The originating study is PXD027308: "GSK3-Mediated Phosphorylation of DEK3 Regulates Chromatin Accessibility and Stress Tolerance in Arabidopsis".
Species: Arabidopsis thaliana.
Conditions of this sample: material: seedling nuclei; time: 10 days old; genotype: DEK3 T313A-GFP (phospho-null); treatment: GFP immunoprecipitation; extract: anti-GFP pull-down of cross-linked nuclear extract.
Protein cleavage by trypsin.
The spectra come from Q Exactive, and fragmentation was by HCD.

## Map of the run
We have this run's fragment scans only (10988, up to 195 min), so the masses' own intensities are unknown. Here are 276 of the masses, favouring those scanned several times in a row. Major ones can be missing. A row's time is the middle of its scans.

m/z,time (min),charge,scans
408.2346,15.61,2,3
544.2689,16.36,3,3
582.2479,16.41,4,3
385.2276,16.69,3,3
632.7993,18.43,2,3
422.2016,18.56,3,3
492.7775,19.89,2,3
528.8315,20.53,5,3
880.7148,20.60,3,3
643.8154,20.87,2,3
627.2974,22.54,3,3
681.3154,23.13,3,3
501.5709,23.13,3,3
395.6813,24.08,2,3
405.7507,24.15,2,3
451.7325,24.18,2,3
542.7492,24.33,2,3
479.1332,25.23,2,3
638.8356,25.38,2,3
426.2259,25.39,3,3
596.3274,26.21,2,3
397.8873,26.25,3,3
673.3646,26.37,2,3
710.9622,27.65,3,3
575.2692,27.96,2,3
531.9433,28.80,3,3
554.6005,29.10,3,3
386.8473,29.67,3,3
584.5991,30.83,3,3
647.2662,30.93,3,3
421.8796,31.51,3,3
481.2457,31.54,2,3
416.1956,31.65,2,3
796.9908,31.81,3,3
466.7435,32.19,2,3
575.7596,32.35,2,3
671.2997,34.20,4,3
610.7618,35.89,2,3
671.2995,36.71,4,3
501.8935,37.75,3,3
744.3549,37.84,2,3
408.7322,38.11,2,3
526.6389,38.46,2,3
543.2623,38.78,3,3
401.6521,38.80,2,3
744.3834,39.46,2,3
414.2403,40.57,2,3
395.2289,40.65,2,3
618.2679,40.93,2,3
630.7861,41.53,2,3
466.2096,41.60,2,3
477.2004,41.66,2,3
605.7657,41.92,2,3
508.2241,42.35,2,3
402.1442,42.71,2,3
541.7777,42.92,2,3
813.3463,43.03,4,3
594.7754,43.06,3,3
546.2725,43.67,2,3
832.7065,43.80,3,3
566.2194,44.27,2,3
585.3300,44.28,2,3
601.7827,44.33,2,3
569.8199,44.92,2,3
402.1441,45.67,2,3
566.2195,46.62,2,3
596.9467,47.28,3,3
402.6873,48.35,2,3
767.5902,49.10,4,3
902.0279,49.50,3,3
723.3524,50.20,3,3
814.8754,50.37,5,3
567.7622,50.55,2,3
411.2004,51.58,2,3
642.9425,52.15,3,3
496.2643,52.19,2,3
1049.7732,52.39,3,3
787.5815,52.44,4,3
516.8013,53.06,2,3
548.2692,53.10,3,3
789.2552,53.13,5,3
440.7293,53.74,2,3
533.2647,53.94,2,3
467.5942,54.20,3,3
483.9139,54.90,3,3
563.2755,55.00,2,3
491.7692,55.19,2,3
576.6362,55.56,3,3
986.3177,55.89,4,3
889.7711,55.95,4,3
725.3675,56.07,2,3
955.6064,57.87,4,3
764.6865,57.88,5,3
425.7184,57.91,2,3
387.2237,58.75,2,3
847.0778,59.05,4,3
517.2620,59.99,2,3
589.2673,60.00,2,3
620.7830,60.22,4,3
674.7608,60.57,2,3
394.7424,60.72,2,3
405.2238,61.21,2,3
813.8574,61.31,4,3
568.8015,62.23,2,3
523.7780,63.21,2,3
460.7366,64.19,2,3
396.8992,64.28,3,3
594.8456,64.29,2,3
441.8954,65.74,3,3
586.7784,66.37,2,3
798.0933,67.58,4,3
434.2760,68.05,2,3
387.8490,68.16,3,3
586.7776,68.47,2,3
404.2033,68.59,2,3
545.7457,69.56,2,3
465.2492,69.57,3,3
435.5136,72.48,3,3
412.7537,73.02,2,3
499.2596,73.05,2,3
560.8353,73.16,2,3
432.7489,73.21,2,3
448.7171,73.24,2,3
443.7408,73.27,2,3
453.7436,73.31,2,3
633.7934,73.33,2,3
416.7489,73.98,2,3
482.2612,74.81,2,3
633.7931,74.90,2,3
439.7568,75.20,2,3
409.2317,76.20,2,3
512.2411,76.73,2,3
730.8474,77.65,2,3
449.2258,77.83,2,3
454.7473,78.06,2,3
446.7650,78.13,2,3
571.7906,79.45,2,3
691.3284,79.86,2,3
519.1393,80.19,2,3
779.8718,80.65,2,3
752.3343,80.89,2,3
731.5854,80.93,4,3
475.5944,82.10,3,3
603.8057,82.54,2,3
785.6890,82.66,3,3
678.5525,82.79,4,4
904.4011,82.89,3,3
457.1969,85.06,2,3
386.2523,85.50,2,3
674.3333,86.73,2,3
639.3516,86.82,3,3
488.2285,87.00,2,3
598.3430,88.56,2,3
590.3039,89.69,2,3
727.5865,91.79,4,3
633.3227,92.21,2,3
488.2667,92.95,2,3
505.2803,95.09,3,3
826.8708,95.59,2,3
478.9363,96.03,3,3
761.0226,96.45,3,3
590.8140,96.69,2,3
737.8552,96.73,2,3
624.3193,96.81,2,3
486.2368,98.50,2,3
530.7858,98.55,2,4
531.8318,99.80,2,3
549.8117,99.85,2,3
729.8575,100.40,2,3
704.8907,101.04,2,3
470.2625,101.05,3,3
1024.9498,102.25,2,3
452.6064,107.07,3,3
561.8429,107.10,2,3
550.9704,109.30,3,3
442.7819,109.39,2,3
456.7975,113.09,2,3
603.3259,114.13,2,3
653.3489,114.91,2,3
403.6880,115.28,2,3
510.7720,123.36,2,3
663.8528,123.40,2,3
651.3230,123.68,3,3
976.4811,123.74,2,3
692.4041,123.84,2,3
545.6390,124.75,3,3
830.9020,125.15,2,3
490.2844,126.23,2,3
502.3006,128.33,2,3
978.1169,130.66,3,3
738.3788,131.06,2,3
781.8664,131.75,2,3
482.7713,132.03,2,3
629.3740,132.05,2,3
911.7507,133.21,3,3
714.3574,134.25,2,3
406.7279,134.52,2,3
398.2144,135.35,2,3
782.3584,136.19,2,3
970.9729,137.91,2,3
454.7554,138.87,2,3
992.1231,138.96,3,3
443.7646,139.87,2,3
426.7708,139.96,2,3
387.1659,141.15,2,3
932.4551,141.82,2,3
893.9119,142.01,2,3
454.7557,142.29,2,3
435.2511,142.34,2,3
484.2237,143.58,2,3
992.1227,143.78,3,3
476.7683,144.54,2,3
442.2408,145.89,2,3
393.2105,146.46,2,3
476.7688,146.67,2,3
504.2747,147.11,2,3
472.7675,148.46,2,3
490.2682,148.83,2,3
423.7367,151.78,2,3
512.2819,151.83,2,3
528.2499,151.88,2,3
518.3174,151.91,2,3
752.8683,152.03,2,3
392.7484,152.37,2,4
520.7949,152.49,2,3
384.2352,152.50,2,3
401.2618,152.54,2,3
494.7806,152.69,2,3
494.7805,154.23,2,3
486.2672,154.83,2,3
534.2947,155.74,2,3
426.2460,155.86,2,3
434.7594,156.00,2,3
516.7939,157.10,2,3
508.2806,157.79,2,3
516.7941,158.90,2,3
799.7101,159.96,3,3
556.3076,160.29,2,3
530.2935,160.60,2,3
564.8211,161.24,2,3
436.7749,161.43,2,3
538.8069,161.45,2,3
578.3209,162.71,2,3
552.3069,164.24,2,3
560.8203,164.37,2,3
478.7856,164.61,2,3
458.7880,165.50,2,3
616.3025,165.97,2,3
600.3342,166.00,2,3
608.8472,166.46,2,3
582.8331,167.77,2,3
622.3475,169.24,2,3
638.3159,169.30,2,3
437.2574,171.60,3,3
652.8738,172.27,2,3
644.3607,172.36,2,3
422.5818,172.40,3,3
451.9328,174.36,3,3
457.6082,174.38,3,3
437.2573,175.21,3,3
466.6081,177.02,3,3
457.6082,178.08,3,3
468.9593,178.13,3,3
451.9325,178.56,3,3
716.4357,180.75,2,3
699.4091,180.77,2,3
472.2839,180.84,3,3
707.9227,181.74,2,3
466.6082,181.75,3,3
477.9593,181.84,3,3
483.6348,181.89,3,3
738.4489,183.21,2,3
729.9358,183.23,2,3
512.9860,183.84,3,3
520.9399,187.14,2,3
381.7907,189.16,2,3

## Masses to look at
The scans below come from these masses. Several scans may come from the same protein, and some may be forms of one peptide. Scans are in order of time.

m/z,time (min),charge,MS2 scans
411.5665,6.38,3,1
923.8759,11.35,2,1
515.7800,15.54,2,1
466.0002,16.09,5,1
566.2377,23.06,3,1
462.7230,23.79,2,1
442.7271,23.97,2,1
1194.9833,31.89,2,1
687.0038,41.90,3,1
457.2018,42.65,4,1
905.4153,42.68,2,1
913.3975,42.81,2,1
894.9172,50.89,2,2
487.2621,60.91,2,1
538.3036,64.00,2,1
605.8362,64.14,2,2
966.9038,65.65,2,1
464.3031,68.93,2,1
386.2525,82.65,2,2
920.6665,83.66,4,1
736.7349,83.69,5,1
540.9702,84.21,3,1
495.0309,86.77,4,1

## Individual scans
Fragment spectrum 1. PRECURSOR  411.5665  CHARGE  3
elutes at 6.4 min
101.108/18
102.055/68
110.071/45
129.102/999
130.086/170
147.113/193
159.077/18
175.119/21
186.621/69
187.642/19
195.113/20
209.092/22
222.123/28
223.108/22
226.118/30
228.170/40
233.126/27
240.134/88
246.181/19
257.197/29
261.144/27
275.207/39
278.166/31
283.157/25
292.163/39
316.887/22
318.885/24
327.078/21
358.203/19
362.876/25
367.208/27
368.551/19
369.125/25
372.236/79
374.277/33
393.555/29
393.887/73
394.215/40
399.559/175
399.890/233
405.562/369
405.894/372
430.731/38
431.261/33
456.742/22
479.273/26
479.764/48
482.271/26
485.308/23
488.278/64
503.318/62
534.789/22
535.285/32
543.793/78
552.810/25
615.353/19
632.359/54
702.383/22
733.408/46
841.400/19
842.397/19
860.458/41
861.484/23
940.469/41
Best hit: EKNKTEEVKK
ID confidence: 0.99
Other candidates: none
Peak identities: 147.113: y1 +K | 275.207: y2 +K | 374.277: y3 +V | 187.642: y3++ | 503.318: y4 +E | 632.359: y5 +E | 733.408: y6 +T | 367.208: y6++ | 488.278: y8++ +NK | 368.551: y9+++ +K | 543.793: b9++ | 129.102: y1-H2O | 130.086: y1-NH3 | 257.197: y2-H2O | 485.308: y4-H2O | 358.203: y6-H2O++ | 479.273: y8-H2O++ | 479.764: y8-NH3++ | 240.134: b2-H2O | 482.271: b4-H2O | 292.163: b5-H2O++ | 841.400: b7-H2O | 940.469: b8-H2O | 534.789: b9-H2O++ | 535.285: b9-NH3++ | 102.055: a1 | 405.562: precursor-H2O+++ | 405.894: precursor-NH3+++ | 228.170: internal-VK | 101.108: immonium K | 842.397: b7-H2O 13C

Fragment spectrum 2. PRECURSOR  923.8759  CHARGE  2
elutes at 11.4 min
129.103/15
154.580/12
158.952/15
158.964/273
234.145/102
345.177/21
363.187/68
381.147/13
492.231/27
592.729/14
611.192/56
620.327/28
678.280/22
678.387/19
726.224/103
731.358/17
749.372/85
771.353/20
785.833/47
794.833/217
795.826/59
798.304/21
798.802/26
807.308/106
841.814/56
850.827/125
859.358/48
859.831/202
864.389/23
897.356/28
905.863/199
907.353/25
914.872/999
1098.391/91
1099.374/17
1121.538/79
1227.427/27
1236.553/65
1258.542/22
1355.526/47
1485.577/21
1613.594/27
Best hit: not identified

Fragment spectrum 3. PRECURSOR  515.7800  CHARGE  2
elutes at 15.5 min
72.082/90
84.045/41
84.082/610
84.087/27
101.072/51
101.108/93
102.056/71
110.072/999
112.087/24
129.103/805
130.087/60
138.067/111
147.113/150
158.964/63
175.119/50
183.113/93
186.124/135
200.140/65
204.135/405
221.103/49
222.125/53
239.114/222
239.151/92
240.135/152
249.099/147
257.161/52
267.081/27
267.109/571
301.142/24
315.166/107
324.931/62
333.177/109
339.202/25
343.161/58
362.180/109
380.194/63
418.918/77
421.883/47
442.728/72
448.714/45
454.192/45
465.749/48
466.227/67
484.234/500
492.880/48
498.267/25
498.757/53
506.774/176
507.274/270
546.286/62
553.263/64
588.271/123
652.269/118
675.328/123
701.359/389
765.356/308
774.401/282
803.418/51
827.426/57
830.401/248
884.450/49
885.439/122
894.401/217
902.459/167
Best hit: KQVENVEGK
ID confidence: 0.99
Other candidates: none
Peak identities: 147.113: y1 +K | 204.135: y2 +G | 333.177: y3 +E | 546.286: y5 +NV | 675.328: y6 +E | 774.401: y7 +V | 902.459: y8 +Q | 257.161: b2 +KQ | 827.426: b7 | 884.450: b8 +G | 442.728: b8++ | 129.103: y1-H2O | 130.087: y1-NH3 | 186.124: y2-H2O | 315.166: y3-H2O | 885.439: y8-NH3 | 239.151: b2-H2O | 240.135: b2-NH3 | 339.202: b3-NH3 | 101.108: a1 | 506.774: precursor-H2O++ | 343.161: internal-VEN | 72.082: immonium V | 84.045: immonium E-H2O | 84.082: immonium K-NH3 | 101.072: immonium Q | 102.056: immonium E

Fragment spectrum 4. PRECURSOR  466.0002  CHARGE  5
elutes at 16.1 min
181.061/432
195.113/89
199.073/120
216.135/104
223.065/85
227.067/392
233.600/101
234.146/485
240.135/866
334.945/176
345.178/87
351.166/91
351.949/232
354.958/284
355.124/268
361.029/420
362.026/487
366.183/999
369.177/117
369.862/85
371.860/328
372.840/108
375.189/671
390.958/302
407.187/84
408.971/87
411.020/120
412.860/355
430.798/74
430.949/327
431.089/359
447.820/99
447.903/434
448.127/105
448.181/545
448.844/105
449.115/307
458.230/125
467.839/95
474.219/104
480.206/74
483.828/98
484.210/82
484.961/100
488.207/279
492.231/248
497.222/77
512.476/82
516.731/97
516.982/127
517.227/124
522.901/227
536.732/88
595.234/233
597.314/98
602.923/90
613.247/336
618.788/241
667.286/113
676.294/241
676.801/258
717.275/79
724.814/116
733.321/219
Best hit: EDEKEETNDDKEDEKEESK
ID confidence: 0.90
Other candidates: none
Peak identities: 234.146: y2 +SK | 492.231: y4 +EE | 375.189: y6++ +EK | 497.222: y8++ +ED | 618.788: y10++ +DK | 412.860: y10+++ | 676.294: y11++ +D | 733.321: y12++ +N | 522.901: y13+++ +T | 488.207: b8++ | 667.286: b11++ +DDK | 216.135: y2-H2O | 345.178: y3-H2O | 474.219: y4-H2O | 366.183: y6-H2O++ | 724.814: y12-NH3++ | 227.067: b2-H2O | 484.210: b4-H2O | 613.247: b5-H2O | 676.801: y11++ 13C

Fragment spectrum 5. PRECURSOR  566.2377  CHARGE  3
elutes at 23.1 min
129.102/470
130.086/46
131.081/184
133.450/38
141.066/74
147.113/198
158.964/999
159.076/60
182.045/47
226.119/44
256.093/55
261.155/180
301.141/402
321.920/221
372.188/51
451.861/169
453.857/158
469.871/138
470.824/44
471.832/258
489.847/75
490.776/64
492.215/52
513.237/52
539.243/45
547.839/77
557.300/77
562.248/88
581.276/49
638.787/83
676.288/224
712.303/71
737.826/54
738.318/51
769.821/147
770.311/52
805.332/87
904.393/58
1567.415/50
Best hit: GTDM(ox)DEKVENGDENK
ID confidence: 0.99
Other candidates: none
Peak identities: 147.113: y1 +K | 261.155: y2 +N | 131.081: y2++ | 562.248: y5 +GDE | 676.288: y6 +N | 805.332: y7 +E | 904.393: y8 +V | 581.276: y10++ +EK | 638.787: y11++ +D | 712.303: y12++ +M(ox) | 769.821: y13++ +D | 159.076: b2 +GT | 129.102: y1-H2O | 130.086: y1-NH3 | 372.188: y3-H2O | 141.066: b2-H2O | 256.093: b3-H2O

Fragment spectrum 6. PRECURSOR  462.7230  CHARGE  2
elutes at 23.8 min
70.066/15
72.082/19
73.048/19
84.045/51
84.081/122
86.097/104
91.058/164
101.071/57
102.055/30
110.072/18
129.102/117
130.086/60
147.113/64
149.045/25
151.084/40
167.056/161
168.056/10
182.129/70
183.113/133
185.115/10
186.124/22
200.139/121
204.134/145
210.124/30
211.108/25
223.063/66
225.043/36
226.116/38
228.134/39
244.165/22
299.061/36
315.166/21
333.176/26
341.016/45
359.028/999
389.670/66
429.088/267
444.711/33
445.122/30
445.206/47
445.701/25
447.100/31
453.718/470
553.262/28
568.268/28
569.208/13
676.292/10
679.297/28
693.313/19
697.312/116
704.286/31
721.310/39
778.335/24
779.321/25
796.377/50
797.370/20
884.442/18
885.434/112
Relative to scan 3, the neutral mass is about 106.11 Da lighter. Recurring here: scan 3's y1 and y2. Moved by the same mass: that scan's b7 to 721.310 (b6 here), b8 to 778.335 (b7 here).
Best hit: QVENVEGK with a sodium ion in place of a proton (+21.982 Da) (unlocalised)
ID confidence: 0.90
Other candidates: none
Peak identities: 147.113: y1 +K | 204.134: y2 +G | 568.268: y5 +NVE(na) | 697.312: y6 +E | 796.377: y7 +V | 228.134: b2 +QV | 721.310: b6 | 778.335: b7 +G | 129.102: y1-H2O | 130.086: y1-NH3 | 186.124: y2-H2O | 679.297: y6-H2O | 210.124: b2-H2O | 211.108: b2-NH3 | 553.262: b5-NH3 | 704.286: b6-NH3 | 101.071: a1 | 200.139: a2 | 693.313: a6 | 453.718: precursor-H2O++ | 72.082: immonium V | 84.045: immonium E-H2O | 84.081: immonium K-NH3 | 102.055: immonium E

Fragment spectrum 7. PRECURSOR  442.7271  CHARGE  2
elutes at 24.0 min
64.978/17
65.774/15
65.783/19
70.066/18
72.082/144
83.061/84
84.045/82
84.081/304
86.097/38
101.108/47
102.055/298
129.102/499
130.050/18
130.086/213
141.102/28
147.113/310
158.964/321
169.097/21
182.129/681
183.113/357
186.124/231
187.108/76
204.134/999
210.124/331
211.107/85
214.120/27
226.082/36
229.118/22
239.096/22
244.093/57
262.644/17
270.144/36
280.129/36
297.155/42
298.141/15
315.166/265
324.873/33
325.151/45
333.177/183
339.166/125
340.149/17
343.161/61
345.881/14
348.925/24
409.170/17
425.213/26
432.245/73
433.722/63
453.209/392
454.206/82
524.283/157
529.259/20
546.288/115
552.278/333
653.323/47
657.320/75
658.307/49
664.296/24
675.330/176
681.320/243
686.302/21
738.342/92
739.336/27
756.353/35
Best hit: none found

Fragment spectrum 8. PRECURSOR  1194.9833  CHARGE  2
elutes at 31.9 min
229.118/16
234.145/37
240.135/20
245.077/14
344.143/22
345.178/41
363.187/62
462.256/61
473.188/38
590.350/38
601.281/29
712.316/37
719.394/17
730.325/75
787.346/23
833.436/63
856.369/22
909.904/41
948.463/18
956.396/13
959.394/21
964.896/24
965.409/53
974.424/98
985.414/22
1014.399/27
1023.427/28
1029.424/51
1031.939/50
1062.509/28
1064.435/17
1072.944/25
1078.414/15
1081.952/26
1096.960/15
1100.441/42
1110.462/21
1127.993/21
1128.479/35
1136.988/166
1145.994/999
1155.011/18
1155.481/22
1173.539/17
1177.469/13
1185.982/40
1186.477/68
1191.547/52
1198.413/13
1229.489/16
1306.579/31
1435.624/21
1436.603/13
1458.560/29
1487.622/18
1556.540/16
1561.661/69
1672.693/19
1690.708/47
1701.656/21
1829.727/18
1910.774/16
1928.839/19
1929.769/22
Best hit: VEDEKEGS(ph)EDENDNEKVESK
ID confidence: 0.99
Other candidates: none
Peak identities: 234.145: y2 +SK | 363.187: y3 +E | 462.256: y4 +V | 590.350: y5 +K | 719.394: y6 +E | 833.436: y7 +N | 948.463: y8 +D | 1062.509: y9 +N | 1191.547: y10 +E | 1306.579: y11 +D | 1435.624: y12 +E | 229.118: b2 +VE | 344.143: b3 +D | 473.188: b4 +E | 601.281: b5 +K | 730.325: b6 +E | 787.346: b7 +G | 1198.413: b10 +S(ph)ED | 1556.540: b13 +END | 1078.414: b18++ | 345.178: y3-H2O | 1173.539: y10-H2O | 1561.661: y14-H3PO4 | 1690.708: y15-H3PO4 | 909.904: y16-H3PO4++ | 974.424: y17-H3PO4++ | 1014.399: y17-H2O++ | 1031.939: y18-H3PO4++ | 712.316: b6-H2O | 856.369: b8-H3PO4 | 985.414: b9-H3PO4 | 1100.441: b10-H3PO4 | 1229.489: b11-H3PO4 | 1458.560: b13-H3PO4 | 1829.727: b16-H3PO4 | 964.896: b17-H3PO4++ | 1029.424: b18-H3PO4++ | 1072.944: b19-H3PO4++ | 1145.994: precursor-H3PO4++ | 1185.982: precursor-H2O++ | 1186.477: precursor-NH3++ | 245.077: internal-ED

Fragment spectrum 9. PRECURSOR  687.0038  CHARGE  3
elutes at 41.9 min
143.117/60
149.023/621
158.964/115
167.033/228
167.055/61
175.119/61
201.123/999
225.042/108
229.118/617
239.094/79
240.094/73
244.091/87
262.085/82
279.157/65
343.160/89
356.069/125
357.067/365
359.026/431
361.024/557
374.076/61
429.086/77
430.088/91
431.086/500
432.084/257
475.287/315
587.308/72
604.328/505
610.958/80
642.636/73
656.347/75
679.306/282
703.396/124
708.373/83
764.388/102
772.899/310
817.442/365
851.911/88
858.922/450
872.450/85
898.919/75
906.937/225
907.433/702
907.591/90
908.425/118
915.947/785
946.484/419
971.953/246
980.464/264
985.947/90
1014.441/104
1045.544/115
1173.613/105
Best hit: VENGDENKQVENVEGK(me)EK
ID confidence: 0.45
Other candidates: VENGDENKQVENVEGKE(me)K (prob. 0.25); VENGDENKQVENVEGKEK(me) (prob. 0.15)
The peaks do not settle the modification site.
Peak identities for the first candidate: 475.287: y4 | 604.328: y5 +E | 703.396: y6 +V | 817.442: y7 +N | 946.484: y8 +E | 1045.544: y9 +V | 1173.613: y10 +Q | 587.308: y10++ | 708.373: y12++ +NK | 772.899: y13++ +E | 858.922: y15++ +GD | 915.947: y16++ +N | 980.464: y17++ +E | 229.118: b2 +VE | 343.160: b3 +N | 1014.441: b9 | 764.388: y13-NH3++ | 906.937: y16-H2O++ | 907.433: y16-NH3++ | 971.953: y17-NH3++ | 201.123: a2 | 244.091: internal-EN

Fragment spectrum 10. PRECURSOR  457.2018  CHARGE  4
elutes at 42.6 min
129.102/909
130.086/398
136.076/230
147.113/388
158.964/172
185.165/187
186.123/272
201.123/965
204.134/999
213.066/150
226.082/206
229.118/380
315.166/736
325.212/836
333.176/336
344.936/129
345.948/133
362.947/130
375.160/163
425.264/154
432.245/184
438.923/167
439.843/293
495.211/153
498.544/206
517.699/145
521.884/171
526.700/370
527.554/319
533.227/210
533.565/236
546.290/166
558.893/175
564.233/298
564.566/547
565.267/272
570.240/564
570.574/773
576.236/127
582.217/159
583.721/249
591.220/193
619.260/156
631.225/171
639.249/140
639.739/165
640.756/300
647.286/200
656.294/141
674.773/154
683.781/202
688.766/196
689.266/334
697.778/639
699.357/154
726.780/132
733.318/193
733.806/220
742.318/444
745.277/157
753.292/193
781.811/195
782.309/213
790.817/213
Relative to scan 3, this peptide measures about 795.23 Da heavier. Recurring here: scan 3's y1, y2, y3 and y5.
Best hit: VENGDENKQVENVEGK with a calcium ion in place of two protons (+37.947 Da) (unlocalised)
ID confidence: 0.90
Other candidates: none
Peak identities: 147.113: y1 +K | 204.134: y2 +G | 333.176: y3 +E | 432.245: y4 +V | 546.290: y5 +N | 656.294: y11++ | 742.318: y13++ +GD | 495.211: y13+++ | 533.227: y14+++ +N | 229.118: b2 +VE | 526.700: b9++ | 576.236: b10++ +V | 640.756: b11++ +E | 697.778: b12++ +N | 129.102: y1-H2O | 130.086: y1-NH3 | 186.123: y2-H2O | 647.286: y11-H2O++ | 733.318: y13-H2O++ | 733.806: y13-NH3++ | 517.699: b9-H2O++ | 688.766: b12-H2O++ | 689.266: b12-NH3++ | 201.123: a2 | 315.166: a3 | 533.565: y14+++ 13C

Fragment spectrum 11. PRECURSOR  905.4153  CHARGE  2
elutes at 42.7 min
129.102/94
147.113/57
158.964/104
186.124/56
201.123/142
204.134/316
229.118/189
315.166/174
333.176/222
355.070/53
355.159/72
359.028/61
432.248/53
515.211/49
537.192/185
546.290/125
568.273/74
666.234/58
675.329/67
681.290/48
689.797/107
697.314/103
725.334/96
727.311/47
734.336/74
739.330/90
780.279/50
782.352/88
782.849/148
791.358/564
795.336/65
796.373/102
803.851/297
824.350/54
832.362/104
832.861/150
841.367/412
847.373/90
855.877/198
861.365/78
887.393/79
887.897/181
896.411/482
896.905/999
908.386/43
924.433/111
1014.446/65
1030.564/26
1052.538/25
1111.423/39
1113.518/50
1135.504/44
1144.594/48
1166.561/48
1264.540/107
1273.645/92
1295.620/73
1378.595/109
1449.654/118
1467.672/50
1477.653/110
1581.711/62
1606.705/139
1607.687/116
Relative to scan 6, this peptide measures about 885.38 Da heavier. The peaks in common include that scan's y1, y2, y6 and y7. Moved by the same mass: scan 6's b2 to 1113.518 (b10 here), b6 to 1606.705 (b14 here).
Best hit: VENGDENKQVENVEGK with a sodium ion in place of a proton (+21.982 Da) (unlocalised)
ID confidence: 0.90
Other candidates: none
Peak identities: 147.113: y1 +K | 204.134: y2 +G | 333.176: y3 +E | 432.248: y4 +V | 546.290: y5 +N | 697.314: y6 +E(na) | 796.373: y7 +V | 924.433: y8 +Q | 1052.538: y9 +K | 1166.561: y10 +N | 1295.620: y11 +E | 1467.672: y13 +GD | 734.336: y13++ | 1581.711: y14 +N | 791.358: y14++ | 855.877: y15++ +E | 229.118: b2 +VE | 515.211: b5 +NGD | 1014.446: b9 | 1113.518: b10 +V | 1264.540: b11 +E(na) | 1378.595: b12 +N | 689.797: b12++ | 1477.653: b13 +V | 739.330: b13++ | 1606.705: b14 +E | 803.851: b14++ | 832.362: b15++ +G | 129.102: y1-H2O | 186.124: y2-H2O | 1449.654: y13-H2O | 725.334: y13-H2O++ | 782.352: y14-H2O++ | 782.849: y14-NH3++ | 847.373: y15-NH3++ | 681.290: b12-NH3++ | 795.336: b14-NH3++ | 201.123: a2 | 315.166: a3 | 896.411: precursor-H2O++ | 896.905: precursor-NH3++ | 832.861: b15++ 13C

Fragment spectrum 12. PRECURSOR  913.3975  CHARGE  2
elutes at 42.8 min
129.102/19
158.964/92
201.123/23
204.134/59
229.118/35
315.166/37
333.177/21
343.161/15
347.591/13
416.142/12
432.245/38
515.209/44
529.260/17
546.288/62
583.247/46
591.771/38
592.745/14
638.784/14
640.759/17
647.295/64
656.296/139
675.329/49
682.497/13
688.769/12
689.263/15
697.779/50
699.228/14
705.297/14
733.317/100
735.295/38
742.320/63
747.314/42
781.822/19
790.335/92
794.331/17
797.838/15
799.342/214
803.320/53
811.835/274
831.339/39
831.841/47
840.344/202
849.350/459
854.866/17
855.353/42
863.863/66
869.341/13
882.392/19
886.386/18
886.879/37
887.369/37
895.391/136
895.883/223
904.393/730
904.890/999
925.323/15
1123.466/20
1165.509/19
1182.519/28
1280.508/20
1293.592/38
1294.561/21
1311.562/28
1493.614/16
Same neutral mass as scan 10, at another charge and at about the same time. A modification may sit on another residue here, which would move the fragments between the two sites. Shared peaks include that scan's b11++, b12++, y2, y3, y4, y5, y11++ and y13++.
Best hit: VENGDENKQVENVEGK + a calcium ion in place of two protons (+37.947 Da) (site open)
ID confidence: 0.90
Other candidates: none
Peak identities: 204.134: y2 +GK | 333.177: y3 +E | 432.245: y4 +V | 546.288: y5 +N | 591.771: y10++ | 656.296: y11++ +E | 742.320: y13++ +GD | 799.342: y14++ +N | 863.863: y15++ +E | 229.118: b2 +VE | 343.161: b3 +N | 515.209: b5 +GD | 886.386: b8 +ENK | 1280.508: b11 +QVE(ca) | 640.759: b11++ | 697.779: b12++ +N | 1493.614: b13 +V | 747.314: b13++ | 811.835: b14++ +E | 840.344: b15++ +G | 129.102: y1-H2O | 529.260: y5-NH3 | 794.331: y7-H2O | 1165.509: y10-NH3 | 1294.561: y11-NH3 | 647.295: y11-H2O++ | 705.297: y12-NH3++ | 733.317: y13-H2O++ | 790.335: y14-H2O++ | 854.866: y15-H2O++ | 855.353: y15-NH3++ | 688.769: b12-H2O++ | 689.263: b12-NH3++ | 803.320: b14-NH3++ | 831.339: b15-H2O++ | 201.123: a2 | 315.166: a3 | 904.393: precursor-H2O++ | 904.890: precursor-NH3++ | 416.142: internal-ENGD | 831.841: b15-H2O++ 13C

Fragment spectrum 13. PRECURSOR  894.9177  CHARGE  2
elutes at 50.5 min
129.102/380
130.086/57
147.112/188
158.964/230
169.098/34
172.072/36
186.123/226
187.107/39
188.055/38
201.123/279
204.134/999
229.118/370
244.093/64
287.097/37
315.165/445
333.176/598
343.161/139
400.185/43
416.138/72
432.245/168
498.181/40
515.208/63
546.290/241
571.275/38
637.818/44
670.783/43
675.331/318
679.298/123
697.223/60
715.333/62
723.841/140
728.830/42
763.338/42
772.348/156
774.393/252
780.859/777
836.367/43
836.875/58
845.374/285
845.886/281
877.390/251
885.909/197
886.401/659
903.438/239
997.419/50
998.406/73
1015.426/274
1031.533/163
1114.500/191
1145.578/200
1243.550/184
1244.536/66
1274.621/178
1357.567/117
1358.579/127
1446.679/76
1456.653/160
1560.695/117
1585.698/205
Against scan 11, this peptide measures about 21.00 Da lighter. The peaks in common include scan 11's b2, b5, y1, y2, y3, y4 and y5. Moved by the same mass, divided by the ion's charge: that scan's b11 to 1243.550, b12++ to 679.298, b13 to 1456.653, b13++ to 728.830, b14 to 1585.698.
Best hit: VENGDENKQ(deam)VENVEGK
ID confidence: 0.99
Other candidates: none
Peak identities: 147.112: y1 +K | 204.134: y2 +G | 333.176: y3 +E | 432.245: y4 +V | 546.290: y5 +N | 675.331: y6 +E | 774.393: y7 +V | 903.438: y8 +Q(deam) | 1031.533: y9 +K | 1145.578: y10 +N | 1274.621: y11 +E | 637.818: y11++ | 1446.679: y13 +GD | 723.841: y13++ | 1560.695: y14 +N | 780.859: y14++ | 845.374: y15++ +E | 229.118: b2 +VE | 343.161: b3 +N | 400.185: b4 +G | 515.208: b5 +D | 886.401: b8 +ENK | 1015.426: b9 +Q(deam) | 1114.500: b10 +V | 1243.550: b11 +E | 1357.567: b12 +N | 679.298: b12++ | 1456.653: b13 +V | 728.830: b13++ | 1585.698: b14 +E | 129.102: y1-H2O | 130.086: y1-NH3 | 186.123: y2-H2O | 187.107: y2-NH3 | 715.333: y13-NH3++ | 772.348: y14-NH3++ | 836.367: y15-H2O++ | 836.875: y15-NH3++ | 498.181: b5-NH3 | 997.419: b9-H2O | 998.406: b9-NH3 | 670.783: b12-NH3++ | 201.123: a2 | 315.165: a3 | 885.909: precursor-H2O++ | 172.072: internal-NG | 244.093: internal-EN | 287.097: internal-NGD | 416.138: internal-ENGD | 1358.579: b12 13C

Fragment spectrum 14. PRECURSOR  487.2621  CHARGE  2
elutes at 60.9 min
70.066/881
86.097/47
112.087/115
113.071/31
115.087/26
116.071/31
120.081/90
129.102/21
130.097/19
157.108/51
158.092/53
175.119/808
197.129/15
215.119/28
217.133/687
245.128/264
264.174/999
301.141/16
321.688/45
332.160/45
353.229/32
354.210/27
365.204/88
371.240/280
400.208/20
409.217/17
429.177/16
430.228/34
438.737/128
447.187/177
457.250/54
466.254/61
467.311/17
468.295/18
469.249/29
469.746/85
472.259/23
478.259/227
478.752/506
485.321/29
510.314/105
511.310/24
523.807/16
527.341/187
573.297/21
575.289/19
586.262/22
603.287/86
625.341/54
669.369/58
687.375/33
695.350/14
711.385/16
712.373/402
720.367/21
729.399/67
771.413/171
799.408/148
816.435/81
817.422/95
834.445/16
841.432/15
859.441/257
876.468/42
Best hit: PFSDRPVR
ID confidence: 0.99
Other candidates: none
Peak identities: 175.119: y1 +R | 371.240: y3 +PV | 527.341: y4 +R | 264.174: y4++ | 321.688: y5++ +D | 729.399: y6 +S | 365.204: y6++ | 876.468: y7 +F | 438.737: y7++ | 245.128: b2 +PF | 332.160: b3 +S | 447.187: b4 +D | 603.287: b5 +R | 799.408: b7 +PV | 400.208: b7++ | 157.108: y1-H2O | 158.092: y1-NH3 | 353.229: y3-H2O | 354.210: y3-NH3 | 510.314: y4-NH3 | 625.341: y5-NH3 | 711.385: y6-H2O | 712.373: y6-NH3 | 859.441: y7-NH3 | 430.228: y7-NH3++ | 429.177: b4-H2O | 586.262: b5-NH3 | 217.133: a2 | 575.289: a5 | 771.413: a7 | 478.259: precursor-H2O++ | 478.752: precursor-NH3++ | 197.129: internal-PV | 70.066: immonium P | 112.087: immonium R-NH3 | 120.081: immonium F

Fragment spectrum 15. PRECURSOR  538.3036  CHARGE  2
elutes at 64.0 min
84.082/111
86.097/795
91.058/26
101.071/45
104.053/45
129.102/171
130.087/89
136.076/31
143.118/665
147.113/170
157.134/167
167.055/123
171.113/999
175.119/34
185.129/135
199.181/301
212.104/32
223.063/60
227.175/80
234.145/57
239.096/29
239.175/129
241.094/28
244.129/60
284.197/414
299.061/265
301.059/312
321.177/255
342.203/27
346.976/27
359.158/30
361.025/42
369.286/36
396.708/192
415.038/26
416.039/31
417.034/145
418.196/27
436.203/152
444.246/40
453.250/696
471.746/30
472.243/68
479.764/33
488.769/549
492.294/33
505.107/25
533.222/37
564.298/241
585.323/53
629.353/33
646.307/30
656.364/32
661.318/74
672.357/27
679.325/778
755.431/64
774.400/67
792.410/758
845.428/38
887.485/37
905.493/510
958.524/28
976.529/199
Best hit: VALIDKDSSK
ID confidence: 0.99
Other candidates: none
Peak identities: 147.113: y1 +K | 234.145: y2 +S | 321.177: y3 +S | 436.203: y4 +D | 564.298: y5 +K | 679.325: y6 +D | 792.410: y7 +I | 396.708: y7++ | 905.493: y8 +L | 453.250: y8++ | 976.529: y9 +A | 488.769: y9++ | 171.113: b2 +VA | 284.197: b3 +L | 755.431: b7 | 129.102: y1-H2O | 130.087: y1-NH3 | 418.196: y4-H2O | 661.318: y6-H2O | 774.400: y7-H2O | 887.485: y8-H2O | 444.246: y8-H2O++ | 958.524: y9-H2O | 479.764: y9-H2O++ | 143.118: a2 | 157.134: internal-AL-CO | 185.129: internal-AL | 199.181: internal-LI-CO | 227.175: internal-LI | 244.129: internal-DK | 342.203: internal-LID | 359.158: internal-DKD | 472.243: internal-IDKD | 84.082: immonium K-NH3 | 86.097: immonium L/I

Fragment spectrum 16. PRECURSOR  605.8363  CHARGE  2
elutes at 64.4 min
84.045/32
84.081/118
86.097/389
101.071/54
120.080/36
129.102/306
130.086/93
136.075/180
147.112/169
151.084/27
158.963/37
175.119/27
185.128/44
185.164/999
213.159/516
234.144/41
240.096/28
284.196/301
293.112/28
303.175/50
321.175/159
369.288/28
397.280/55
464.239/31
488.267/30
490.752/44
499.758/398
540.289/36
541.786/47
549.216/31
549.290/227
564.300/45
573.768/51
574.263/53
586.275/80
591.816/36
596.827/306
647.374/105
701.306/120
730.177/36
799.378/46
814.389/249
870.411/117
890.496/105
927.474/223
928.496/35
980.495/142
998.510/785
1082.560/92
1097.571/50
Relative to scan 15, the neutral mass is about 135.07 Da heavier. Recurring here: that scan's y1, y2, y3 and y5. Shifted by that mass, divided by the ion's charge: scan 15's b7 to 890.496 (b8 here), y6 to 814.389 (y7 here), y7 to 927.474 (y8 here), y7++ to 464.239 (y8++ here).
Best hit: LVALIDKDSSK and a sodium ion in place of a proton (+21.982 Da), position not fixed by the fragments
ID confidence: 0.90
Other candidates: none
Peak identities: 147.112: y1 +K | 234.144: y2 +S | 321.175: y3 +S | 564.300: y5 +KD | 701.306: y6 +D(na) | 814.389: y7 +I | 927.474: y8 +L | 464.239: y8++ | 998.510: y9 +A | 499.758: y9++ | 1097.571: y10 +V | 549.290: y10++ | 213.159: b2 +LV | 284.196: b3 +A | 397.280: b4 +L | 647.374: b6 +ID(na) | 890.496: b8 +KD | 129.102: y1-H2O | 130.086: y1-NH3 | 980.495: y9-H2O | 490.752: y9-H2O++ | 540.289: y10-H2O++ | 185.164: a2 | 596.827: precursor-H2O++ | 185.128: internal-AL | 84.081: immonium K-NH3 | 86.097: immonium L/I

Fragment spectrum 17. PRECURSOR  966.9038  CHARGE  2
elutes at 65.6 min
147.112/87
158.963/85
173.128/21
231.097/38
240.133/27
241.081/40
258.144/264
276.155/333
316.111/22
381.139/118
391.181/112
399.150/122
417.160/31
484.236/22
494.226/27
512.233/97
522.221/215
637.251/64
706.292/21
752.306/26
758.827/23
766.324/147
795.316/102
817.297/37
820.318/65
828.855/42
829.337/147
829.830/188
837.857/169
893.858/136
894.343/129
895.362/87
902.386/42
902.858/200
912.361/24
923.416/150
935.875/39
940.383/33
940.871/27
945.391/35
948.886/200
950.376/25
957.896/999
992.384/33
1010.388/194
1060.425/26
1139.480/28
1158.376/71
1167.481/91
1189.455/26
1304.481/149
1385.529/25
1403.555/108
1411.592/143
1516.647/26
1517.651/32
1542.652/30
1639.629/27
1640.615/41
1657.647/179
Best hit: EEGTLVDEDKGTDMDEK with a sodium ion in place of a proton (+21.982 Da); the site is not settled
ID confidence: 0.90
Other candidates: none
Peak identities: 147.112: y1 +K | 276.155: y2 +E | 391.181: y3 +D | 522.221: y4 +M | 637.251: y5 +D | 795.316: y7 +GT | 923.416: y8 +K | 1167.481: y10 +ED | 1304.481: y11 +D(na) | 1403.555: y12 +V | 1516.647: y13 +L | 758.827: y13++ | 837.857: y15++ +GT | 902.386: y16++ +E | 316.111: b3 +EEG | 417.160: b4 +T | 766.324: b7 +LVD(na) | 895.362: b8 +E | 1010.388: b9 +D | 1411.592: b13 | 706.292: b13++ | 1657.647: b15 +MD | 829.337: b15++ | 893.858: b16++ +E | 258.144: y2-H2O | 1385.529: y12-H2O | 828.855: y15-H2O++ | 241.081: b2-H2O | 399.150: b4-H2O | 512.233: b5-H2O | 992.384: b9-H2O | 1639.629: b15-H2O | 1640.615: b15-NH3 | 820.318: b15-H2O++ | 231.097: a2 | 957.896: precursor-H2O++ | 1517.651: y13 13C

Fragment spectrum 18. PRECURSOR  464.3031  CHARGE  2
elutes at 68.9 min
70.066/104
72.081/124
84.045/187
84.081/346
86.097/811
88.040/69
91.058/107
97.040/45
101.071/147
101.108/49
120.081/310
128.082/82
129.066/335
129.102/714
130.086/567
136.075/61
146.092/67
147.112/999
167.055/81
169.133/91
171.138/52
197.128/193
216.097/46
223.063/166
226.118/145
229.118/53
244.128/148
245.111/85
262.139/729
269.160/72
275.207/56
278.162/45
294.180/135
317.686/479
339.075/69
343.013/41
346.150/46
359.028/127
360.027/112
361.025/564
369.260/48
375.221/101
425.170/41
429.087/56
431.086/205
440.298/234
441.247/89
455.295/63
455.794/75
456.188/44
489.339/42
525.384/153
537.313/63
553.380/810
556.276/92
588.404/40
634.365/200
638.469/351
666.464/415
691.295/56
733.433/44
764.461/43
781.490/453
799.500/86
Best hit: RLVALIDK
ID confidence: 0.98
Other candidates: none
Peak identities: 147.112: y1 +K | 262.139: y2 +D | 375.221: y3 +I | 369.260: b3 +RLV | 440.298: b4 +A | 553.380: b5 +L | 666.464: b6 +I | 781.490: b7 +D | 129.102: y1-H2O | 130.086: y1-NH3 | 244.128: y2-H2O | 245.111: y2-NH3 | 764.461: b7-NH3 | 525.384: a5 | 638.469: a6 | 455.295: precursor-H2O++ | 229.118: internal-ID | 72.081: immonium V | 84.081: immonium K-NH3 | 86.097: immonium L/I | 88.040: immonium D | 101.108: immonium K

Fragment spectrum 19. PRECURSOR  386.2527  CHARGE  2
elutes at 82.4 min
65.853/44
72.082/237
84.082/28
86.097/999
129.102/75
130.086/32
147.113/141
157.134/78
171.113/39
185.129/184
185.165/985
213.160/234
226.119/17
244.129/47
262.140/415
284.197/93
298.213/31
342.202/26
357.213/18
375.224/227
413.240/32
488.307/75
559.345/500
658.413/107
Against scan 18, this peptide measures about 156.10 Da lighter. Recurring here: scan 18's y1, y2 and y3. Shifted by that mass: scan 18's b3 to 213.160 (b2 here), b4 to 284.197 (b3 here).
Best hit: LVALIDK
ID confidence: 0.99
Other candidates: none
Peak identities: 147.113: y1 +K | 262.140: y2 +D | 375.224: y3 +I | 488.307: y4 +L | 559.345: y5 +A | 658.413: y6 +V | 213.160: b2 +LV | 284.197: b3 +A | 129.102: y1-H2O | 130.086: y1-NH3 | 244.129: y2-H2O | 357.213: y3-H2O | 185.165: a2 | 157.134: internal-AL-CO | 171.113: internal-VA | 185.129: internal-AL | 298.213: internal-ALI | 342.202: internal-LID | 413.240: internal-ALID | 72.082: immonium V | 84.082: immonium K-NH3 | 86.097: immonium L/I

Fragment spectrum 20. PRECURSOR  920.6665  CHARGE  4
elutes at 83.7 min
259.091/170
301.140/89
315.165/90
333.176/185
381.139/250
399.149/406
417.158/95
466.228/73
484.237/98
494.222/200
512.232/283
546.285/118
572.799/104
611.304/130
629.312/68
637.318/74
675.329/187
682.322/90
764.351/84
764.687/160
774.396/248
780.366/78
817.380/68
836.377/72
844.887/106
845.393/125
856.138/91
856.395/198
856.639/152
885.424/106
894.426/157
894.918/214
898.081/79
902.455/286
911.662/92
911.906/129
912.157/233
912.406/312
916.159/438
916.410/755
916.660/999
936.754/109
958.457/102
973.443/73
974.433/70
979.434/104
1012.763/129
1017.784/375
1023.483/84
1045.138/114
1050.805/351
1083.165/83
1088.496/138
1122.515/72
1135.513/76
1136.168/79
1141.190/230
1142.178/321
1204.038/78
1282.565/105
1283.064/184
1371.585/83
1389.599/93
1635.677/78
Compared with scan 3, the neutral mass is about 2649.09 Da heavier. Shared peaks include scan 3's y3, y5, y6, y7 and y8.
Best hit: EEGTLVDEDKGTDMDEKVENGDENKQVENVEGK
ID confidence: 0.99
Other candidates: none
Peak identities: 333.176: y3 +EGK | 546.285: y5 +NV | 675.329: y6 +E | 774.396: y7 +V | 902.455: y8 +Q | 572.799: y10++ +NK | 637.318: y11++ +E | 780.366: y14++ +NGD | 844.887: y15++ +E | 894.426: y16++ +V | 958.457: y17++ +K | 682.322: y18+++ +E | 764.351: y20+++ +MD | 836.377: y22+++ +TD | 1282.565: y23++ +G | 898.081: y24+++ +K | 979.434: y26+++ +ED | 1017.784: y27+++ +D | 1050.805: y28+++ +V | 1088.496: y29+++ +L | 1141.190: y31+++ +GT | 856.138: y31++++ | 259.091: b2 +EE | 417.158: b4 +GT | 629.312: b6 +LV | 1389.599: b13 | 1635.677: b15 +MD | 315.165: y3-H2O | 885.424: y8-NH3 | 399.149: b4-H2O | 512.232: b5-H2O | 611.304: b6-H2O | 1371.585: b13-H2O | 916.159: precursor-H2O++++ | 916.410: precursor-NH3++++ | 764.687: y20+++ 13C | 845.393: y15++ 13C | 856.395: y31++++ 13C | 856.639: y31++++ 13C2 | 916.660: precursor-NH3++++ 13C | 1283.064: y23++ 13C

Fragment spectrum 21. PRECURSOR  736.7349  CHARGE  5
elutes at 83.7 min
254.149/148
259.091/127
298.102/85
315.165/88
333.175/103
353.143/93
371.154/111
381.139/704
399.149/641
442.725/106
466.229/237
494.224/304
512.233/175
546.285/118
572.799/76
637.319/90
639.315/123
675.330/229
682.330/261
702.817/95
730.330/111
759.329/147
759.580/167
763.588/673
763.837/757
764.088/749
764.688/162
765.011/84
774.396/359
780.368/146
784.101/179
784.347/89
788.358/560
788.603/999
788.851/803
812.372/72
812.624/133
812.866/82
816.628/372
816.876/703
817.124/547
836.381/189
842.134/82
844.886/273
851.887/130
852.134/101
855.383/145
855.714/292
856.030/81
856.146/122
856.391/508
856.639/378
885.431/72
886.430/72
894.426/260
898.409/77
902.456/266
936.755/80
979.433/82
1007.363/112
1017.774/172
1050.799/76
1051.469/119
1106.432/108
Same neutral mass as scan 20, at another charge and at about the same time. Shared peaks include that scan's y14++, y15++, y16++, y18+++, y22+++, y26+++, y27+++ and y28+++.
Best hit: EEGTLVDEDKGTDMDEKVENGDENKQVENVEGK
ID confidence: 0.99
Other candidates: none
Peak identities: 333.175: y3 +EGK | 546.285: y5 +NV | 675.330: y6 +E | 774.396: y7 +V | 902.456: y8 +Q | 572.799: y10++ +NK | 637.319: y11++ +E | 780.368: y14++ +NGD | 844.886: y15++ +E | 894.426: y16++ +V | 639.315: y17+++ +K | 682.330: y18+++ +E | 836.381: y22+++ | 855.383: y23+++ +G | 979.433: y26+++ +EDK | 1017.774: y27+++ +D | 1050.799: y28+++ +V | 259.091: b2 +EE | 315.165: y3-H2O | 885.431: y8-NH3 | 442.725: y8-H2O++ | 298.102: b3-H2O | 399.149: b4-H2O | 512.233: b5-H2O | 855.714: y23+++ 13C | 886.430: y8-NH3 13C

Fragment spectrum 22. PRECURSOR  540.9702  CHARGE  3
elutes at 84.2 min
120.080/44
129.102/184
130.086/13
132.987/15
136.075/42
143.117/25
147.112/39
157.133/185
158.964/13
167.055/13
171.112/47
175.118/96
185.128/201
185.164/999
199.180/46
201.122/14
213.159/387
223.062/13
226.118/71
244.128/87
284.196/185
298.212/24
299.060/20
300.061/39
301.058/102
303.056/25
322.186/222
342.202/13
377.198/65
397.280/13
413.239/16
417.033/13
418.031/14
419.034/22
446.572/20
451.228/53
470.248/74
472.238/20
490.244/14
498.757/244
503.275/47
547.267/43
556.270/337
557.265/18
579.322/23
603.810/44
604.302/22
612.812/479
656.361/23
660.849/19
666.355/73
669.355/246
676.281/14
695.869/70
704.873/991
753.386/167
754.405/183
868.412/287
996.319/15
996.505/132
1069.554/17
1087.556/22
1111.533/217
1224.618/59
Relative to scan 19, this peptide measures about 849.40 Da heavier. Shared peaks include that scan's b2 and b3. Moved by the same mass: scan 19's y1 to 996.505 (y8 here), y2 to 1111.533 (y9 here), y3 to 1224.618 (y10 here).
Best hit: LVALIDKDSSKEFR
ID confidence: 0.99
Other candidates: none
Peak identities: 175.118: y1 +R | 322.186: y2 +F | 451.228: y3 +E | 226.118: y3++ | 579.322: y4 +K | 666.355: y5 +S | 753.386: y6 +S | 377.198: y6++ | 868.412: y7 +D | 996.505: y8 +K | 498.757: y8++ | 1111.533: y9 +D | 556.270: y9++ | 1224.618: y10 +I | 612.812: y10++ | 669.355: y11++ +L | 446.572: y11+++ | 704.873: y12++ +A | 470.248: y12+++ | 754.405: y13++ +V | 503.275: y13+++ | 213.159: b2 +LV | 284.196: b3 +A | 397.280: b4 +L | 490.244: y8-NH3++ | 547.267: y9-H2O++ | 603.810: y10-H2O++ | 604.302: y10-NH3++ | 695.869: y12-H2O++ | 185.164: a2 | 143.117: internal-VA-CO | 157.133: internal-AL-CO | 171.112: internal-VA | 185.128: internal-AL | 244.128: internal-DK | 298.212: internal-ALI | 342.202: internal-LID | 413.239: internal-ALID | 472.238: internal-IDKD | 120.080: immonium F

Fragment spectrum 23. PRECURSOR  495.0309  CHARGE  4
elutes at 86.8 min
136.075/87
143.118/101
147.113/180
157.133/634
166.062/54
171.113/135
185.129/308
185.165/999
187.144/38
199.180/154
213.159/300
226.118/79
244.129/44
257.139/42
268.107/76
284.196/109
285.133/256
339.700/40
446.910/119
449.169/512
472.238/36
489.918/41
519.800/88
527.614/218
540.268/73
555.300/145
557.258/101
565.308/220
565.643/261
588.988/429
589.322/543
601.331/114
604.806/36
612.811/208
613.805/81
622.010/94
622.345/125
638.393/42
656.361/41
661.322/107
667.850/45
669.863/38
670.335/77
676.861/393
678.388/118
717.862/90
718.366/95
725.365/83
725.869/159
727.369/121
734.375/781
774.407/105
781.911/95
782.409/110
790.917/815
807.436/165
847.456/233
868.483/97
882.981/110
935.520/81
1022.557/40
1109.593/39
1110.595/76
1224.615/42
Compared with scan 22, the neutral mass is about 356.21 Da heavier. Shared peaks include that scan's b2 and b3. Moved by the same mass, divided by the ion's charge: scan 22's y2 to 678.388 (y5 here), y3 to 807.436 (y6 here), y5 to 1022.557 (y8 here), y6 to 1109.593 (y9 here), y6++ to 555.300 (y9++ here).
Best hit: LVALIDKDSSKEFRVEK
ID confidence: 0.99
Other candidates: none
Peak identities: 147.113: y1 +K | 678.388: y5 | 339.700: y5++ | 807.436: y6 +E | 1022.557: y8 +SK | 1109.593: y9 +S | 555.300: y9++ | 1224.615: y10 +D | 612.811: y10++ | 676.861: y11++ +K | 734.375: y12++ +D | 489.918: y12+++ | 790.917: y13++ +I | 527.614: y13+++ | 847.456: y14++ +L | 565.308: y14+++ | 882.981: y15++ +A | 588.988: y15+++ | 622.010: y16+++ +V | 213.159: b2 +LV | 284.196: b3 +A | 667.850: y11-H2O++ | 725.365: y12-H2O++ | 781.911: y13-H2O++ | 782.409: y13-NH3++ | 185.165: a2 | 143.118: internal-VA-CO | 157.133: internal-AL-CO | 171.113: internal-VA | 185.129: internal-AL | 244.129: internal-DK | 472.238: internal-IDKD | 565.643: y14+++ 13C | 589.322: y15+++ 13C | 622.345: y16+++ 13C

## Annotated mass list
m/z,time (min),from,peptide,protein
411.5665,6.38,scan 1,EKNKTEEVKK,DEK3
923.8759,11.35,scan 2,unknown,-
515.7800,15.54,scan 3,KQVENVEGK,DEK3
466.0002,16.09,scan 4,EDEKEETNDDKEDEKEESK,DEK3
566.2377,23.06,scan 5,GTDM(ox)DEKVENGDENK,DEK3
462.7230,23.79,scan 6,QVENVEGK with a sodium ion in place of a proton (+21.982 Da); the site is not settled,DEK3
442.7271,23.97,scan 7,unknown,-
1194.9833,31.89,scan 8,VEDEKEGS(ph)EDENDNEKVESK,DEK3
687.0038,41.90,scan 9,VENGDENKQVENVEGK(me)EK (site uncertain),DEK3
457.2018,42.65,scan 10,"VENGDENKQVENVEGK plus a calcium ion in place of two protons (+37.947 Da), site not determined",DEK3
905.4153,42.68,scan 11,"VENGDENKQVENVEGK and a sodium ion in place of a proton (+21.982 Da), position not fixed by the fragments",DEK3
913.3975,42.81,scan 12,VENGDENKQVENVEGK with a calcium ion in place of two protons (+37.947 Da) (unlocalised),DEK3
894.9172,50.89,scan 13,VENGDENKQ(deam)VENVEGK,DEK3
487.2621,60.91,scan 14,PFSDRPVR,DEK3
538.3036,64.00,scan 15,VALIDKDSSK,DEK3
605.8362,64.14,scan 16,LVALIDKDSSK + a sodium ion in place of a proton (+21.982 Da) (site open),DEK3
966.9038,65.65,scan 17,EEGTLVDEDKGTDMDEK with a sodium ion in place of a proton (+21.982 Da); the site is not settled,DEK3
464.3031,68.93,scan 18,RLVALIDK,DEK3
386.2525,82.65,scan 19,LVALIDK,DEK3
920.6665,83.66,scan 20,EEGTLVDEDKGTDMDEKVENGDENKQVENVEGK,DEK3
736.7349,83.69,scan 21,EEGTLVDEDKGTDMDEKVENGDENKQVENVEGK,DEK3
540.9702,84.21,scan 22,LVALIDKDSSKEFR,DEK3
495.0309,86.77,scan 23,LVALIDKDSSKEFRVEK,DEK3

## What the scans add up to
- Scans 1, 3, 4, 5, 6, 8, 9, 10, 11, 12, 13, 14, 15, 16, 17, 18, 19, 20, 21, 22 and 23: 17 peptides of DEK domain-containing chromatin-associated protein 3 (DEK3, Q9SUA1). These scans cover residues 183-217, 240-259, 263-281, 298-307, 314-321 and 328-345 of its 763 residues.